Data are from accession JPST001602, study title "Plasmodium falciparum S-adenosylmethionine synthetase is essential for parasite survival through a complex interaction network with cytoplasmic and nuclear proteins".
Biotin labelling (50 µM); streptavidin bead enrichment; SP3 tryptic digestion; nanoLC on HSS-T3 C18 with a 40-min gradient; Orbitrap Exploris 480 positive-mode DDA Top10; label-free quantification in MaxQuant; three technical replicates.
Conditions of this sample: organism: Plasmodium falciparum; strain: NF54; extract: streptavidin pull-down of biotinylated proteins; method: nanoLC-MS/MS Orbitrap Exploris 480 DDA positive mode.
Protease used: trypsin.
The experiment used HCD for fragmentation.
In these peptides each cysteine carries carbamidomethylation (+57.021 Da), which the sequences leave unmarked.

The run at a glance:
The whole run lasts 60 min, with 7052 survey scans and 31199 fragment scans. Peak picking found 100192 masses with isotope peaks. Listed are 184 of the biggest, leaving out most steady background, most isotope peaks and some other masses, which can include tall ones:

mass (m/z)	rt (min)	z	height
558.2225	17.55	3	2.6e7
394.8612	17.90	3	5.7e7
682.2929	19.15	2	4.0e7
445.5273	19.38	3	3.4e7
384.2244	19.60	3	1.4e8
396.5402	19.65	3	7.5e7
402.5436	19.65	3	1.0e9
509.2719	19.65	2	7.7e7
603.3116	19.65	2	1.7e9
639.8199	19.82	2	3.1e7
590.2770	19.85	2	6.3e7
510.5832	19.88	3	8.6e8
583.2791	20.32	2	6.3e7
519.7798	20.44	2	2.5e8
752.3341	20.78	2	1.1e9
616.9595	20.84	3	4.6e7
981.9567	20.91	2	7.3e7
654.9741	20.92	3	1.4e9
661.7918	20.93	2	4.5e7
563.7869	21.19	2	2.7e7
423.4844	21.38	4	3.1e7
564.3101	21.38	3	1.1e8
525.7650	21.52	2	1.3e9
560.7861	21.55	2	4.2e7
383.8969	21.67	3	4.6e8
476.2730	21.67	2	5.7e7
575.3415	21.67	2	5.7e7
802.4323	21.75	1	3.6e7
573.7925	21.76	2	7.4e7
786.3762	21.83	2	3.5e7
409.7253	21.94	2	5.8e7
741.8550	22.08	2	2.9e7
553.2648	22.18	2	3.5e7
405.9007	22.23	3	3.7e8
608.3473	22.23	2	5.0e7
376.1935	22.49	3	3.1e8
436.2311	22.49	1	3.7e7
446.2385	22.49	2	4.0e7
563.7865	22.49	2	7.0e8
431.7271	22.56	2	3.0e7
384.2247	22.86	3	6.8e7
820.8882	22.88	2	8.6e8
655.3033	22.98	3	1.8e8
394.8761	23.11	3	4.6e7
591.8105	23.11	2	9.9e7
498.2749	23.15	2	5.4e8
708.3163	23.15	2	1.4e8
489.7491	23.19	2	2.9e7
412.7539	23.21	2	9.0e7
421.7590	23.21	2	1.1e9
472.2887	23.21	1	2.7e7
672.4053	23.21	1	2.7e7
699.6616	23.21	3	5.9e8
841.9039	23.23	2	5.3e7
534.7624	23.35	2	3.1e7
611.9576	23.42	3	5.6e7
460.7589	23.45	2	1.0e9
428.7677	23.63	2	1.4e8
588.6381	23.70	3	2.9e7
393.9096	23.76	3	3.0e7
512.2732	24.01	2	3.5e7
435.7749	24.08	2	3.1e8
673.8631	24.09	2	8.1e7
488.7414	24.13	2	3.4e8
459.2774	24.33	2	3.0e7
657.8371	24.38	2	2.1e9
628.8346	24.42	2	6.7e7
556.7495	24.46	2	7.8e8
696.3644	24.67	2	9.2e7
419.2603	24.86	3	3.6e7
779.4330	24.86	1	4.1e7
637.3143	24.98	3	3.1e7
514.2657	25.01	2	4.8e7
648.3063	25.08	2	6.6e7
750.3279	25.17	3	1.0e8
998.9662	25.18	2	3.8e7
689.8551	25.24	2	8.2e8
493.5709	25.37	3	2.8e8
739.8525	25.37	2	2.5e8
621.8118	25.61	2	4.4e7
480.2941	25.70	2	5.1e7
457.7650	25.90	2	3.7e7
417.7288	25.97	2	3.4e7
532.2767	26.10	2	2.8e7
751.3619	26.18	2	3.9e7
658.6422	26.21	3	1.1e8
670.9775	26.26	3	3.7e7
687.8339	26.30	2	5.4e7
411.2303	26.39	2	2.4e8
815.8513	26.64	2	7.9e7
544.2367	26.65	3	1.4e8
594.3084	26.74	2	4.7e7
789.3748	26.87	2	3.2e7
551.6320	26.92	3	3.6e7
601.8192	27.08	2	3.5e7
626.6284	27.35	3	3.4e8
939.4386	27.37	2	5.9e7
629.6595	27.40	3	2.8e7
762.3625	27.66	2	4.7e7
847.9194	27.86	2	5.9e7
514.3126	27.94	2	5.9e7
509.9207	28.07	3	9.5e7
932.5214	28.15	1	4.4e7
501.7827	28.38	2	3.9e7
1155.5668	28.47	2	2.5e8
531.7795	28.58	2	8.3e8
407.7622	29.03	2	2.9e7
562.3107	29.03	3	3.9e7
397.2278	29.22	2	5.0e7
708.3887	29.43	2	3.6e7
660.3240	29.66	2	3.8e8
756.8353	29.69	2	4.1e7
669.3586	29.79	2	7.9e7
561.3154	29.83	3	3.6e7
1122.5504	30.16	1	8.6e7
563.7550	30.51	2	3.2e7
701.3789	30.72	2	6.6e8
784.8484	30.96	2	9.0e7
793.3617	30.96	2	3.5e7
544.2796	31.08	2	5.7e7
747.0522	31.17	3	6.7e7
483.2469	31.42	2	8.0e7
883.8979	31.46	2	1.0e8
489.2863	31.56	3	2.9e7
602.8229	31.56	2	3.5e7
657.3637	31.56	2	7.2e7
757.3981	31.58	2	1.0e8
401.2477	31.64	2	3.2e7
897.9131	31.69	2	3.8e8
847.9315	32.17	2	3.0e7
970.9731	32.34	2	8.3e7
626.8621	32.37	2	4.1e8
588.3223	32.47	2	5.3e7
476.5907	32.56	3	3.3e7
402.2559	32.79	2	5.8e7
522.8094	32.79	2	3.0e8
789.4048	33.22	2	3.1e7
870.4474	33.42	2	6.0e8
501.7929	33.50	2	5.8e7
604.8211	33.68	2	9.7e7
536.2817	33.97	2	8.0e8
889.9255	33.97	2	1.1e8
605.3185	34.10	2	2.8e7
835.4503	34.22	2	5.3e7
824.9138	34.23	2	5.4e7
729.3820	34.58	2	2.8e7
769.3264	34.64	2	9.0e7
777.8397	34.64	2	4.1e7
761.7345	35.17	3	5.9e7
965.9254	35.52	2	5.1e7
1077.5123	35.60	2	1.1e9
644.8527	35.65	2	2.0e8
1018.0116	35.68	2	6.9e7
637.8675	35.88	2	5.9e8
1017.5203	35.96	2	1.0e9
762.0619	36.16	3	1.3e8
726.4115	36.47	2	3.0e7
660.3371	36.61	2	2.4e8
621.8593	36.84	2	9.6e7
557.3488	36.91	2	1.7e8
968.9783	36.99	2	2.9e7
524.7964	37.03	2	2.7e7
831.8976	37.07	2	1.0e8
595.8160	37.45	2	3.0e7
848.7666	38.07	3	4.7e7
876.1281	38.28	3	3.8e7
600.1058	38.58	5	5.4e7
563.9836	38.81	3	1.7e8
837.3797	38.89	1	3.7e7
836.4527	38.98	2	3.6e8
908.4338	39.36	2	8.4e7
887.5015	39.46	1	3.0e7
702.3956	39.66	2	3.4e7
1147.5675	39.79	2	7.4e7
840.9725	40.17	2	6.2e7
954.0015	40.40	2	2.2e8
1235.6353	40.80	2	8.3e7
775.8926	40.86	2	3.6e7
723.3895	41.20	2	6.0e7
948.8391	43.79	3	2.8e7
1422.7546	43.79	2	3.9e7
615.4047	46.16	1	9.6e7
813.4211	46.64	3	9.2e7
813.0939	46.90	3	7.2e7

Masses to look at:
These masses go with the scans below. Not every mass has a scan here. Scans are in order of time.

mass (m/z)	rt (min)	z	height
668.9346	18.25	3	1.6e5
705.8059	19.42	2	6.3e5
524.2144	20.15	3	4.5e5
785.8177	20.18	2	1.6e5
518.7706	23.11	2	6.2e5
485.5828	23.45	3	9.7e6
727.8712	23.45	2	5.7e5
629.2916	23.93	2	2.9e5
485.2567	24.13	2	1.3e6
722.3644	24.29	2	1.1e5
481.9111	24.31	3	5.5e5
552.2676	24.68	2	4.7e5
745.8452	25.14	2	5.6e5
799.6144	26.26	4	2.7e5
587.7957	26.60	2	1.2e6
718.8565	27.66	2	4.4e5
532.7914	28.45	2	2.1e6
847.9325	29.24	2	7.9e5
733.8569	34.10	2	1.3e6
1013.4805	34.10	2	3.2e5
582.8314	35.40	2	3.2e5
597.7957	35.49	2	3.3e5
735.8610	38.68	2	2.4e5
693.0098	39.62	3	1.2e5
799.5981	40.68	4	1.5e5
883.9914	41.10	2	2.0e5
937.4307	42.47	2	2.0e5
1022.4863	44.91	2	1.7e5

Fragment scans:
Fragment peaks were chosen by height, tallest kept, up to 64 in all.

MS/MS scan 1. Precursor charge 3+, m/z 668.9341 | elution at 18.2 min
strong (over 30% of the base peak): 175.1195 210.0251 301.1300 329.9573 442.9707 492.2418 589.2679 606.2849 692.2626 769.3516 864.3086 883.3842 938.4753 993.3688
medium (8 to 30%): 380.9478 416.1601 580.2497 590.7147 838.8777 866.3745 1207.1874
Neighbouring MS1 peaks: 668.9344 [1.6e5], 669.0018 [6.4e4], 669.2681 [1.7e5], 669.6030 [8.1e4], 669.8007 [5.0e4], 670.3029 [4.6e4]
Proposed peptide: YHDFEGDEENYNTSER (prob. 99%)
Fragment annotation:
606.2849  y5
769.3516  y6
883.3842  y7
301.1300  b2
692.2626  b5
175.1195  y1
993.3688  b8
864.3086  b7
589.2679  y5-NH3
492.2418  y4
866.3745  y7-NH3
416.1601  b3

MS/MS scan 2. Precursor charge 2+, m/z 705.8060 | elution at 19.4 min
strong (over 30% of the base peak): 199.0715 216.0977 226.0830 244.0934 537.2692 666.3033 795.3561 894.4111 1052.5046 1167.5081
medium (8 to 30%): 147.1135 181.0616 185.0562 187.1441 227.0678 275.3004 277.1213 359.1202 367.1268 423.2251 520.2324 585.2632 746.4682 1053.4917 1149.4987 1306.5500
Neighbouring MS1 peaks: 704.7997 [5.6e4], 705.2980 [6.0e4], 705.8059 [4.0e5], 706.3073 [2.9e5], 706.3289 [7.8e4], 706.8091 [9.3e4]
Proposed peptide: NEDGTVEENFEK (prob. 99%)
Fragment annotation:
216.0977  a2
244.0934  b2
1167.5081  y10
795.3561  y6
894.4111  y7
1052.5046  y9
226.0830  b2-H2O
666.3033  y5
537.2692  y4
147.1135  y1
1149.4987  y10-H2O
227.0678  b2-NH3
359.1202  b3
277.1213  FE internal
423.2251  y3

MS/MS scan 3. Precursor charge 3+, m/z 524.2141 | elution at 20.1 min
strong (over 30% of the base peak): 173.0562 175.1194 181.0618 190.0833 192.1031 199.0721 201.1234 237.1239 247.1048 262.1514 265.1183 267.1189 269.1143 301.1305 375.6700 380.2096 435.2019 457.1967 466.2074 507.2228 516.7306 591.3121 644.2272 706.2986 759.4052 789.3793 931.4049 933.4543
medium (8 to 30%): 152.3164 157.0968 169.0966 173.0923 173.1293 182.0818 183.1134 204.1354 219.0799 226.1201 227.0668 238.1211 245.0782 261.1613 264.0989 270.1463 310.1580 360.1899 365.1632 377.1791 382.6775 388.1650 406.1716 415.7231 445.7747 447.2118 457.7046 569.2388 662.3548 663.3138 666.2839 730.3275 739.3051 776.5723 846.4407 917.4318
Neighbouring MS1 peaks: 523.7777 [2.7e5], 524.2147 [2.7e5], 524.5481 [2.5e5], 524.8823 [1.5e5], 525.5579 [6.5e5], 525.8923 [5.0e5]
Proposed peptide: EDMYTPQHYHSY (prob. 99%)
Fragment annotation:
466.2074  y7^2+
931.4049  y7
269.1143  y2
457.1967  y7-H2O^2+
516.7306  y8^2+
706.2986  y5
245.0782  b2
182.0818  y1
406.1716  y3
388.1650  y3-H2O
227.0668  b2-H2O
569.2388  y4

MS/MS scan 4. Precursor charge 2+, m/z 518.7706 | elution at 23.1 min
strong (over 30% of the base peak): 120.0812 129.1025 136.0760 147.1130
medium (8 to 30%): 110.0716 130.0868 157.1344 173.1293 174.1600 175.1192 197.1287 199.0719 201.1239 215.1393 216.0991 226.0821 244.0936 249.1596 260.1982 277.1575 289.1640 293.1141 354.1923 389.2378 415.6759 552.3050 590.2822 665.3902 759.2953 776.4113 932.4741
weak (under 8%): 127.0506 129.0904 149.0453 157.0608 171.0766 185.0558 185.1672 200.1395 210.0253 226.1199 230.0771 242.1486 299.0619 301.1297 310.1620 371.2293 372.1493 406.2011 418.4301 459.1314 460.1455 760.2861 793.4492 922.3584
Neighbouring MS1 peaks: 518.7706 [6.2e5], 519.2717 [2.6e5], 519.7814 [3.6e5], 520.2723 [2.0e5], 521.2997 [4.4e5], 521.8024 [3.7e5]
Proposed peptide: NEQLYELK (prob. 99%)
Fragment annotation:
129.1025  y1-H2O
136.0760  Y immonium
147.1130  y1
260.1982  y2
130.0868  y1-NH3
552.3050  y4
216.0991  a2
665.3902  y5
244.0936  b2
389.2378  y3
226.0821  b2-H2O
371.2293  y3-H2O
793.4492  y6
372.1493  b3
406.2011  LYE internal

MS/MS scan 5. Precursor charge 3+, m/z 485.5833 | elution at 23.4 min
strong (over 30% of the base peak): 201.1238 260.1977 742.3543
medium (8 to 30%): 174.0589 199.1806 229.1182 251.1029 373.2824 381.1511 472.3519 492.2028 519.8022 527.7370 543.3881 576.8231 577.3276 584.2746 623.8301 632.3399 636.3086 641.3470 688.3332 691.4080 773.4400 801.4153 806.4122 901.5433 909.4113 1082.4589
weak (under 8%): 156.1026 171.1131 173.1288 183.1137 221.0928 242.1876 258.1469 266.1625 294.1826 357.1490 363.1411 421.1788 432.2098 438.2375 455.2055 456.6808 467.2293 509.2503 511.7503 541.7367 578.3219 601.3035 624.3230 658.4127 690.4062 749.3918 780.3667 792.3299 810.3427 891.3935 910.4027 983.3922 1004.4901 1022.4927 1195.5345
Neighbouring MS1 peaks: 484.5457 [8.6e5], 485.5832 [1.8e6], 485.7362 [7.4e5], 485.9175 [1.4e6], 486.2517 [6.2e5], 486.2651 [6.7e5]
Proposed peptide: (+42.01)-MENHKDDAVLLK (prob. 99%)
Fragment annotation:
260.1977  y2
641.3470  y11^2+
174.0589  b1
632.3399  y11-H2O^2+
373.2824  y3
519.8022  y9^2+
773.4400  y7
577.3276  y10^2+ M+1
576.8231  y10^2+
901.5433  y8
1082.4589  b9
381.1511  ENH internal
543.3881  y5
472.3519  y4
492.2028  b8^2+
983.3922  b8
658.4127  y6
242.1876  y2-H2O
541.7367  b9^2+
456.6808  b7^2+
1195.5345  b10
509.2503  ENHK internal
363.1411  ENH-H2O internal
Likely co-fragmented peptide: GIISYYQK [z=2] - b2 171.1131, y3 438.2375, y4 601.3035, y5 688.3332, y6 801.4153

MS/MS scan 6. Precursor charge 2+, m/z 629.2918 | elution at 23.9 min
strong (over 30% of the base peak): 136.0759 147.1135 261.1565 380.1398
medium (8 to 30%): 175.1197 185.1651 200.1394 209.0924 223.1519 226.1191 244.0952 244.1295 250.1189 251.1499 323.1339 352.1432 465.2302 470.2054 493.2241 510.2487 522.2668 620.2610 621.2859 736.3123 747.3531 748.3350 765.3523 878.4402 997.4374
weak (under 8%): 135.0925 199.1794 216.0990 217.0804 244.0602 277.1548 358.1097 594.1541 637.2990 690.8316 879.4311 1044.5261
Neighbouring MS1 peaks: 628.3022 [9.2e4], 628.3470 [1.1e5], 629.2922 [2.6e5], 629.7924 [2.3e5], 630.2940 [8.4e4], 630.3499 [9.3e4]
Proposed peptide: (-17.03)-QMHIQDFNNK (prob. 99%)
Fragment annotation:
380.1398  b3
147.1135  y1
261.1565  y2
493.2241  b4
736.3123  b6
352.1432  a3
465.2302  a4
765.3523  y6
621.2859  b5
878.4402  y7
244.1295  y2-NH3
522.2668  y4
748.3350  y6-NH3
251.1499  HI internal
747.3531  y6-H2O
244.0952  QD internal
510.2487  MHIQ internal
637.2990  y5
216.0990  QD-CO internal

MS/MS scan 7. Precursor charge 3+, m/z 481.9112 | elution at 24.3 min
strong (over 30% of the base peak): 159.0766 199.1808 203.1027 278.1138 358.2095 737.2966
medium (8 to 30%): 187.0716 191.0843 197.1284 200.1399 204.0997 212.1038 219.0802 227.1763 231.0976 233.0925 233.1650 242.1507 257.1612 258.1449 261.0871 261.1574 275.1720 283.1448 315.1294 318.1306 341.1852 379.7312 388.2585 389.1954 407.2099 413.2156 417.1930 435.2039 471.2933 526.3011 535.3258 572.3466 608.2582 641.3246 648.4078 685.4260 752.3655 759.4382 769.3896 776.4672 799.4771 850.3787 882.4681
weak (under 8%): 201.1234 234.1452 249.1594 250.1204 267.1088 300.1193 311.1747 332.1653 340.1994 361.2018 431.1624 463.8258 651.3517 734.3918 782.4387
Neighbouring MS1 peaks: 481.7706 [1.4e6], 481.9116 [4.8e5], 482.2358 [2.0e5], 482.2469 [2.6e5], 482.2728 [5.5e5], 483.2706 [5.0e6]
Proposed peptide: TESMIIQDIHEK (prob. 99%)
Fragment annotation:
203.1027  a2
258.1449  y2-H2O
769.3896  y6
882.4681  y7
231.0976  b2
413.2156  y3
752.3655  y6-NH3
641.3246  y5
318.1306  b3
526.3011  y4
300.1193  b3-H2O
431.1624  b4-H2O

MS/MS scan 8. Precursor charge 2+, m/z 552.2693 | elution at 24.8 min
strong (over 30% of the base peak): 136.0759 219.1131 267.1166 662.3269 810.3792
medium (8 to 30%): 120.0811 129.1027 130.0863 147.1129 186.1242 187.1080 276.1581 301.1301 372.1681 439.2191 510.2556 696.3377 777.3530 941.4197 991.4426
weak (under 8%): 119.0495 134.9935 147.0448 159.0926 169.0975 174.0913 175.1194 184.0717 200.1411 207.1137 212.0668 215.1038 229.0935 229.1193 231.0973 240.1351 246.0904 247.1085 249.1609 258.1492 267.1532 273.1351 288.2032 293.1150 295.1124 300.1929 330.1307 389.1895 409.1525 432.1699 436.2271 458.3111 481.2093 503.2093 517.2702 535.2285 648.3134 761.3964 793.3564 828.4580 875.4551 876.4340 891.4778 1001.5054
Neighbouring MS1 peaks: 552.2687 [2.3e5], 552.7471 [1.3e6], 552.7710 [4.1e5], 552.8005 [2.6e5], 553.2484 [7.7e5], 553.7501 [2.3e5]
Proposed peptide: NNNLMNDLR (prob. 90%)
Fragment annotation:
175.1194  y1
288.2032  y2
229.0935  b2
648.3134  y5
761.3964  y6
517.2702  y4
212.0668  b2-NH3
Likely co-fragmented peptide: YMNWAYEK [z=2] - y1 147.1129, y2 276.1581, b2 295.1124, b3 409.1525, y3 439.2191, y4 510.2556, y5 696.3377, y6 810.3792, y7 941.4197

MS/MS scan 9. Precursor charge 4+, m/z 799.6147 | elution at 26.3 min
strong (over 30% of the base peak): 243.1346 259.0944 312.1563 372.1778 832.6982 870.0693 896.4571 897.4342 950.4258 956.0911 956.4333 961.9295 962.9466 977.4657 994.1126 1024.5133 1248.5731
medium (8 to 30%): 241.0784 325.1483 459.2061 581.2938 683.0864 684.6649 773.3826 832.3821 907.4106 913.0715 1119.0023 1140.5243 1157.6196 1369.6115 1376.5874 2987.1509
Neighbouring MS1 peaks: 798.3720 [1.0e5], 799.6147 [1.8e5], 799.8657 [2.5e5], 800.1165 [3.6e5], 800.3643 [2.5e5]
Proposed peptide: DTLEEIEEGEKPTESMESHQYQTEVTR (prob. 90%)
Fragment annotation:
961.9295  y16^2+
956.4333  y24^3+ M+1
312.1563  b3-H2O
372.1778  LEE internal
870.0693  y22^3+
1248.5731  y10
896.4571  y7
956.0911  y24^3+
1024.5133  y8
913.0715  y23^3+
832.3821  y21^3+
1119.0023  y19^2+
581.2938  y9^2+
459.2061  b4

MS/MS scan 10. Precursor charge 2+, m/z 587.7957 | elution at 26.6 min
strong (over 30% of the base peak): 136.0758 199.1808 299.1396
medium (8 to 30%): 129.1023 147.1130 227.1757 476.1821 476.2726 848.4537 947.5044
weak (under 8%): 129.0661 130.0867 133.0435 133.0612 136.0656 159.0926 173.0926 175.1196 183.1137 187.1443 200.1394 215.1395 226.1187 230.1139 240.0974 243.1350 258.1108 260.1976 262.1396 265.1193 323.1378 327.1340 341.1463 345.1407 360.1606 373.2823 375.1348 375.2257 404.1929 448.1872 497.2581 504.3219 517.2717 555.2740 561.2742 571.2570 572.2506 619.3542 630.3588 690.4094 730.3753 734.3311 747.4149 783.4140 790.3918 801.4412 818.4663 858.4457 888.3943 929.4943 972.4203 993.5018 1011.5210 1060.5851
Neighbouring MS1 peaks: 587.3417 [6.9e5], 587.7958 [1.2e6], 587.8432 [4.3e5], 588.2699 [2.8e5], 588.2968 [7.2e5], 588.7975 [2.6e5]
Proposed peptide: YYTQDMIIK (prob. 99%)
Fragment annotation:
136.0758  Y immonium
299.1396  a2
848.4537  y7
147.1130  y1
129.1023  y1-H2O
476.1821  TQDM internal
1011.5210  y8
130.0867  y1-NH3
260.1976  y2
327.1340  b2
345.1407  TQD internal
619.3542  y5
747.4149  y6
504.3219  y4
360.1606  DMI internal
497.2581  y8-H2O^2+
730.3753  y6-NH3
230.1139  TQ internal
373.2823  y3
993.5018  y8-H2O
265.1193  YT internal
375.1348  QDM internal
Likely co-fragmented peptide: LIEQTITLDK [z=2] - b2 227.1757, y2 262.1396, y3 375.2257, y4 476.2726, y6 690.4094, y7 818.4663, y8 947.5044, y9 1060.5851

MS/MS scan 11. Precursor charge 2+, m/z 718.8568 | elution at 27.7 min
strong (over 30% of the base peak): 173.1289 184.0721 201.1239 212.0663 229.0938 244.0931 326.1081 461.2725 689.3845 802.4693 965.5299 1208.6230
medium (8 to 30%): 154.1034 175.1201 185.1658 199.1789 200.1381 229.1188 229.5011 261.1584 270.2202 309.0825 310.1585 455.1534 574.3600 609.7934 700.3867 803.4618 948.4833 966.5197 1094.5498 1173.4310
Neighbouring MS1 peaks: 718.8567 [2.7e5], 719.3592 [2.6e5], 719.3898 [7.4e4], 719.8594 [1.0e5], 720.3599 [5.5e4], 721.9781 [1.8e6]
Proposed peptide: NNNEYIDISNIK (prob. 99%)
Fragment annotation:
229.0938  b2
689.3845  y6
802.4693  y7
212.0663  b2-NH3
173.1289  IS-CO internal
965.5299  y8
461.2725  y4
244.0931  NE internal
201.1239  IS internal
1208.6230  y10
326.1081  b3-NH3
574.3600  y5
229.1188  ID internal
455.1534  b4-NH3

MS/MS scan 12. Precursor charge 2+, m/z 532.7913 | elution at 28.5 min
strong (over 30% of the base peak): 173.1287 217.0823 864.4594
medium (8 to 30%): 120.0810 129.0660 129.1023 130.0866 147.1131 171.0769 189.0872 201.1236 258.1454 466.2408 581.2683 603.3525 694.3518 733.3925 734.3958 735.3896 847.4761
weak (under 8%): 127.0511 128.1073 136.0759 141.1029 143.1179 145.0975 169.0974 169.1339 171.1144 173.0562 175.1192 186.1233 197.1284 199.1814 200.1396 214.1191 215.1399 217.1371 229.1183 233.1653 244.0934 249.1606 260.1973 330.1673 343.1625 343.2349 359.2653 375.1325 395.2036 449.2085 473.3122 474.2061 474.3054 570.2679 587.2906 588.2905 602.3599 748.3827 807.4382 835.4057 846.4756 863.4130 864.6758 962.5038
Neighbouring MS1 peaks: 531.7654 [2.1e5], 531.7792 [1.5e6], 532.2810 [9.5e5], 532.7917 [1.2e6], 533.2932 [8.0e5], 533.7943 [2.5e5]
Proposed peptide: SIGLIDAGYR (prob. 99%)
Fragment annotation:
173.1287  a2
864.4594  y8
466.2408  y4
694.3518  y6
201.1236  b2
258.1454  b3
581.2683  y5
129.0660  AG internal
136.0759  Y immonium
175.1192  y1
143.1179  IG-CO internal
807.4382  y7
244.0934  DAG internal
171.1144  IG internal
395.2036  y3
229.1183  ID internal

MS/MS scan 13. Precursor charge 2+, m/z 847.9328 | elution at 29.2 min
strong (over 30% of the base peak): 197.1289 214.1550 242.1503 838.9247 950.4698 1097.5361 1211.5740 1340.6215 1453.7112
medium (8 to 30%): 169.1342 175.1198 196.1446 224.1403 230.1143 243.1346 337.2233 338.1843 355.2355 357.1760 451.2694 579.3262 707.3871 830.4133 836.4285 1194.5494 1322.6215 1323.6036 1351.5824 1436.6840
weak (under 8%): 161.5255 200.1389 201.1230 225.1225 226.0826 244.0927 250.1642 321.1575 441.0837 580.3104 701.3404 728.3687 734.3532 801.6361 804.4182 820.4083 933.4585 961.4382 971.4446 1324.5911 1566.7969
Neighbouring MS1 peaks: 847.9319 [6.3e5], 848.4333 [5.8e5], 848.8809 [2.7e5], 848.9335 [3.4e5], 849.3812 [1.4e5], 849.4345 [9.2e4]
Proposed peptide: QILENFNEQQIYR (prob. 99%)
Fragment annotation:
214.1550  a2
1453.7112  y11
1211.5740  y9
1340.6215  y10
838.9247  parent-H2O^2+
950.4698  y7
242.1503  b2
1097.5361  y8
224.1403  b2-H2O
707.3871  y5
338.1843  y2
451.2694  y3
175.1198  y1
243.1346  LE internal
836.4285  y6
1323.6036  y10-NH3
357.1760  LEN internal
579.3262  y4
355.2355  b3
337.2233  b3-H2O
1322.6215  y10-H2O
1436.6840  y11-NH3
1194.5494  y9-NH3
728.3687  b6-NH3
580.3104  b5-H2O
244.0927  EN internal
321.1575  y2-NH3
225.1225  b2-NH3
226.0826  EN-H2O internal
1566.7969  y12
971.4446  b8-NH3

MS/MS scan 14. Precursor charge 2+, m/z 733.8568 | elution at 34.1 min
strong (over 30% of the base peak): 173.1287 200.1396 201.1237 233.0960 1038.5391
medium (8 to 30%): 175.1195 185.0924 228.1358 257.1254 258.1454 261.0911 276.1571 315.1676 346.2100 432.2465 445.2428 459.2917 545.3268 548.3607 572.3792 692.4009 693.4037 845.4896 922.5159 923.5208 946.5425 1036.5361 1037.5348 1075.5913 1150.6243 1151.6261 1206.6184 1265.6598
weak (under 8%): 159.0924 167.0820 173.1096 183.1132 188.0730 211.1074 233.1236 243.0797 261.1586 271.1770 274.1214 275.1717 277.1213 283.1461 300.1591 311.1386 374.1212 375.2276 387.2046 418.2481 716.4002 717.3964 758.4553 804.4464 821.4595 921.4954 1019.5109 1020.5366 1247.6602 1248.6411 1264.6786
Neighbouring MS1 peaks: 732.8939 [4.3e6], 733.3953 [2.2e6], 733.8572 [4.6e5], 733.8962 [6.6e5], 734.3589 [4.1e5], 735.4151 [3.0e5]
Proposed peptide: EMMETSWLLAQK (prob. 99%)
Fragment annotation:
233.0960  a2
261.0911  b2
946.5425  y8
346.2100  y3
258.1454  y2-NH3
845.4896  y7
459.2917  y4
1075.5913  y9
1206.6184  y10
572.3792  y5
374.1212  b3-H2O
758.4553  y6
275.1717  y2
243.0797  b2-H2O
159.0924  W immonium
387.2046  SWL internal

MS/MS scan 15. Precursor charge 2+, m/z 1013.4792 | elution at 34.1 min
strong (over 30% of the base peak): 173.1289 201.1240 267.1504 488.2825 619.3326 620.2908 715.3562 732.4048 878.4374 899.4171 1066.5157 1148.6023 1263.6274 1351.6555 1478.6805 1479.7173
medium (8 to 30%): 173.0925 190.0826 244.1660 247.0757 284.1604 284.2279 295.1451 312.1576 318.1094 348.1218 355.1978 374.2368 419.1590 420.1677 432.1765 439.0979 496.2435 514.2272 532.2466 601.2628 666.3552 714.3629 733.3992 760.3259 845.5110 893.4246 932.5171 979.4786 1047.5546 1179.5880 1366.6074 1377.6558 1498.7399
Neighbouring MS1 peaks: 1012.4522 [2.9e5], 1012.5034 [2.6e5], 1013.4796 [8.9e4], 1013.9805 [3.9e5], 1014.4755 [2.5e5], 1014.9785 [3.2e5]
Proposed peptide: SLMDTTNDTDSLIMNNIK (prob. 99%)
Fragment annotation:
201.1240  b2
173.1289  a2
619.3326  y5
732.4048  y6
488.2825  y4
1263.6274  y11
1148.6023  y10
1377.6558  y12
932.5171  y8
1047.5546  y9
348.1218  MDT internal
374.2368  y3

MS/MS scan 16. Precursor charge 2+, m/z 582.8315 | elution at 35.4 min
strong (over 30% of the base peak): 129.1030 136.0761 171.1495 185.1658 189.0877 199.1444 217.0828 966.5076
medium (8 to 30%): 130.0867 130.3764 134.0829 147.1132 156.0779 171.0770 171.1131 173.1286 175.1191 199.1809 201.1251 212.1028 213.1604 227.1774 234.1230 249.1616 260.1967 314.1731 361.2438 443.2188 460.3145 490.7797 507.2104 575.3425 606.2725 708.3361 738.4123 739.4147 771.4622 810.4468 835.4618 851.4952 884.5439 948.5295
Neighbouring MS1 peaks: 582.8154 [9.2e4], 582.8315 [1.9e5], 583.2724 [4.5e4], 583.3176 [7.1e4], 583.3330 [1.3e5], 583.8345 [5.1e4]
Proposed peptide: VVDIYDVLTK (prob. 98%)
Fragment annotation:
171.1495  a2
966.5076  y8
129.1030  y1-H2O
136.0761  Y immonium
199.1444  b2
507.2104  DIYD internal
147.1132  y1
314.1731  b3
130.0867  y1-NH3
460.3145  y4
575.3425  y5
738.4123  y6
851.4952  y7
361.2438  y3

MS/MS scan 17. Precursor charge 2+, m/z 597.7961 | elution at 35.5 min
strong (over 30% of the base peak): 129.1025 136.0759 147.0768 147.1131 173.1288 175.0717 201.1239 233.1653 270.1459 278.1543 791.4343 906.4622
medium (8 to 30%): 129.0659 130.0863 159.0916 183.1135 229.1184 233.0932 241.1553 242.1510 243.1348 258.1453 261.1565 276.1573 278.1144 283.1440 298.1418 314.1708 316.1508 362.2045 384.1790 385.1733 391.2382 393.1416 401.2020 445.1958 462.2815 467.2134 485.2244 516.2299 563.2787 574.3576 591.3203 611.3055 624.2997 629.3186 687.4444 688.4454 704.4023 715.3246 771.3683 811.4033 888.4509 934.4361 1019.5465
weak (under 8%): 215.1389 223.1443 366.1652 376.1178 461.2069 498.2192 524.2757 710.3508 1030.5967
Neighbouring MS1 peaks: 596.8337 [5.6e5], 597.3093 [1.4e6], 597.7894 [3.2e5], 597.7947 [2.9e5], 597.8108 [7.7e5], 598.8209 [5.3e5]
Proposed peptide: FIYFFDTNK (prob. 99%)
Fragment annotation:
136.0759  Y immonium
233.1653  a2
147.1131  y1
129.1025  y1-H2O
130.0863  y1-NH3
934.4361  b7
624.2997  y5
362.2045  y3
771.3683  y6

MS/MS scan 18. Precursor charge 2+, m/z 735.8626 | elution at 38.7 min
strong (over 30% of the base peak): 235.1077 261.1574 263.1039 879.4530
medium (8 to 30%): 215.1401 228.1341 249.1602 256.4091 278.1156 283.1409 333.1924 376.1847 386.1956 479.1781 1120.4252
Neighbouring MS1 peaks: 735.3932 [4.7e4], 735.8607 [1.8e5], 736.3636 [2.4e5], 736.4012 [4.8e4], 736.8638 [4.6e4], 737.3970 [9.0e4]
Proposed peptide: DFTDIYNLIDNK (prob. 90%)
Fragment annotation:
235.1077  a2
263.1039  b2
879.4530  y7
261.1574  y2
376.1847  y3
228.1341  NL internal
278.1156  YN internal
479.1781  b4

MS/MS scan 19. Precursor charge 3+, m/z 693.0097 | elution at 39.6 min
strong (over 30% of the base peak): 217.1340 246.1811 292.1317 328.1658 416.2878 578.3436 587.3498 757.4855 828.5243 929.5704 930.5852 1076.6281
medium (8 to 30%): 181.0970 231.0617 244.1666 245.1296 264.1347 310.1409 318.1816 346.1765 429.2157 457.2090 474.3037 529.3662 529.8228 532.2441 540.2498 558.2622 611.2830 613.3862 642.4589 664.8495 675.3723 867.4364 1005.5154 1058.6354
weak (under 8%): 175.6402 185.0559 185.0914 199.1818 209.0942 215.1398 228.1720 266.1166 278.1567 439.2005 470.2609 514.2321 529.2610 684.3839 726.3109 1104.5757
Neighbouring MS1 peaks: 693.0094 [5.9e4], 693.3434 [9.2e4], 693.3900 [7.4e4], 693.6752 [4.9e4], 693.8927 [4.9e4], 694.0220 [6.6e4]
Proposed peptide: unidentified

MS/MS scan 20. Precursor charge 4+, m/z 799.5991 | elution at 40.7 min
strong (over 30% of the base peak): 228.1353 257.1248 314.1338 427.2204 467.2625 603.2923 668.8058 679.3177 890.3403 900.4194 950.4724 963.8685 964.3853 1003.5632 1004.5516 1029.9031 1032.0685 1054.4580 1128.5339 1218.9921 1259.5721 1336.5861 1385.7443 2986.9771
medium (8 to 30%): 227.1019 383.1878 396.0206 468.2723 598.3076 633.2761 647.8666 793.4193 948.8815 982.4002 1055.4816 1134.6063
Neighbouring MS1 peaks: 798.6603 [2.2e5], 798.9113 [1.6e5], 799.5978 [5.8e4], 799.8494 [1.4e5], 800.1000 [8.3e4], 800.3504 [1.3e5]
Proposed peptide: no confident match

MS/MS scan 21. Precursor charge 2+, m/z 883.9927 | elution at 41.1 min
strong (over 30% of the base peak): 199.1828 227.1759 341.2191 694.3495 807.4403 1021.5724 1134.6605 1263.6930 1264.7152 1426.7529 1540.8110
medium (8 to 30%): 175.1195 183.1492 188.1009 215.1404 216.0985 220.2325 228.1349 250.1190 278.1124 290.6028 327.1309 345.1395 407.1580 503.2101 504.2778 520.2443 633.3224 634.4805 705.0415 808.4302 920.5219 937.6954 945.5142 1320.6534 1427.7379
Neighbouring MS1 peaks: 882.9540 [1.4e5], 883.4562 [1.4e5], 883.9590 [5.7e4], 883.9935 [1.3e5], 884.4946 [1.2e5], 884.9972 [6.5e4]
Proposed peptide: IINYEITILYNEIR (prob. 99%)
Fragment annotation:
1021.5724  y8
1134.6605  y9
1263.6930  y10
807.4403  y6
199.1828  a2
1540.8110  y12
341.2191  b3
694.3495  y5
227.1759  b2
1426.7529  y11
228.1349  IN internal
175.1195  y1
520.2443  INYE internal
407.1580  NYE internal
920.5219  y7
250.1190  NY-CO internal
278.1124  NY internal
633.3224  b5
215.1404  IT internal
504.2778  b4

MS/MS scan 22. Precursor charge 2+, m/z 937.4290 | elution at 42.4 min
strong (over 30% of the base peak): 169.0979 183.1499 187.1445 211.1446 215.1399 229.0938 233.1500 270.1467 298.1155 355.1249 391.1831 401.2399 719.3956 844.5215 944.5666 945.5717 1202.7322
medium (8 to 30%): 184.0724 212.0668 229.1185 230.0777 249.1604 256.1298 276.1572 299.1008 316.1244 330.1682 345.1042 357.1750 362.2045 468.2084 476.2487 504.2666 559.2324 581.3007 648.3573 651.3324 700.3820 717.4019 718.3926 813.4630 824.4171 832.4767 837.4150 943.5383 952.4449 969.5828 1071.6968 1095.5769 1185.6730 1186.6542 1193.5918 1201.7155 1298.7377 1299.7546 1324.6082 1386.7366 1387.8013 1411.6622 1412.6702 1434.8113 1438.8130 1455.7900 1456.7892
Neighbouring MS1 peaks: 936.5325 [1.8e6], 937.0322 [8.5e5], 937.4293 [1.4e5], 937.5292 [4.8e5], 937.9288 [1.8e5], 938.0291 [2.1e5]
Proposed peptide: NNSFSMLQDWFIDEK (prob. 99%)
Fragment annotation:
229.0938  b2
298.1155  b3-H2O
391.1831  y3
316.1244  b3
504.2666  y4
1412.6702  y11 M+1
1411.6622  y11
276.1572  y2
952.4449  y7
212.0668  b2-NH3
651.3324  y5
357.1750  LQD internal
468.2084  y7-NH3^2+
1324.6082  y10
1193.5918  y9
837.4150  y6
299.1008  b3-NH3

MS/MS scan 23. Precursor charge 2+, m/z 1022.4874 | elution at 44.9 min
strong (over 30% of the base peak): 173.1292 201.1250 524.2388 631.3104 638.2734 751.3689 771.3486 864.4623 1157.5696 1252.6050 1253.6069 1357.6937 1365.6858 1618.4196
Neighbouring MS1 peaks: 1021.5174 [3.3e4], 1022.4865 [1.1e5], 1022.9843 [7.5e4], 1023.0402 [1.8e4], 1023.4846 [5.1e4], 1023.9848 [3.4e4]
Proposed peptide: SLADYEIMEQILNDDFK (prob. 90%)
Fragment annotation:
1365.6858  y11
173.1292  a2
751.3689  y6
201.1250  b2
1253.6069  y10 M+1
1252.6050  y10
524.2388  y4
864.4623  y7

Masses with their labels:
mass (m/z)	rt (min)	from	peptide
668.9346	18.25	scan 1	YHDFEGDEENYNTSER
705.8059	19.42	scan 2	NEDGTVEENFEK
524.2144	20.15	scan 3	EDMYTPQHYHSY
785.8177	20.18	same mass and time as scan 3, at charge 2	EDMYTPQHYHSY
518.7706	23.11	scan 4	NEQLYELK
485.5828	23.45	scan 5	(+42.01)-MENHKDDAVLLK
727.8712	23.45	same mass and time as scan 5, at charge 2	(+42.01)-MENHKDDAVLLK
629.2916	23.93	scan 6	(-17.03)-QMHIQDFNNK
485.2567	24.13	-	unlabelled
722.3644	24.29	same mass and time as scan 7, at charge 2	TESMIIQDIHEK
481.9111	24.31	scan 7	TESMIIQDIHEK
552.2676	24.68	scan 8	NNNLMNDLR
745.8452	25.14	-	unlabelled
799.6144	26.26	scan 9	DTLEEIEEGEKPTESMESHQYQTEVTR
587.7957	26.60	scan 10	YYTQDMIIK
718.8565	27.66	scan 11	NNNEYIDISNIK
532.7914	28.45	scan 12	SIGLIDAGYR
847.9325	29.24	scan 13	QILENFNEQQIYR
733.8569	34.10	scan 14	EMMETSWLLAQK
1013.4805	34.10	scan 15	SLMDTTNDTDSLIMNNIK
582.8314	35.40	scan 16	VVDIYDVLTK
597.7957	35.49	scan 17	FIYFFDTNK
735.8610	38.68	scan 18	DFTDIYNLIDNK
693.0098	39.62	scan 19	unlabelled
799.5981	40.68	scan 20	unlabelled
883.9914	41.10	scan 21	IINYEITILYNEIR
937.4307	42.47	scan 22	NNSFSMLQDWFIDEK
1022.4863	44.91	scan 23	SLADYEIMEQILNDDFK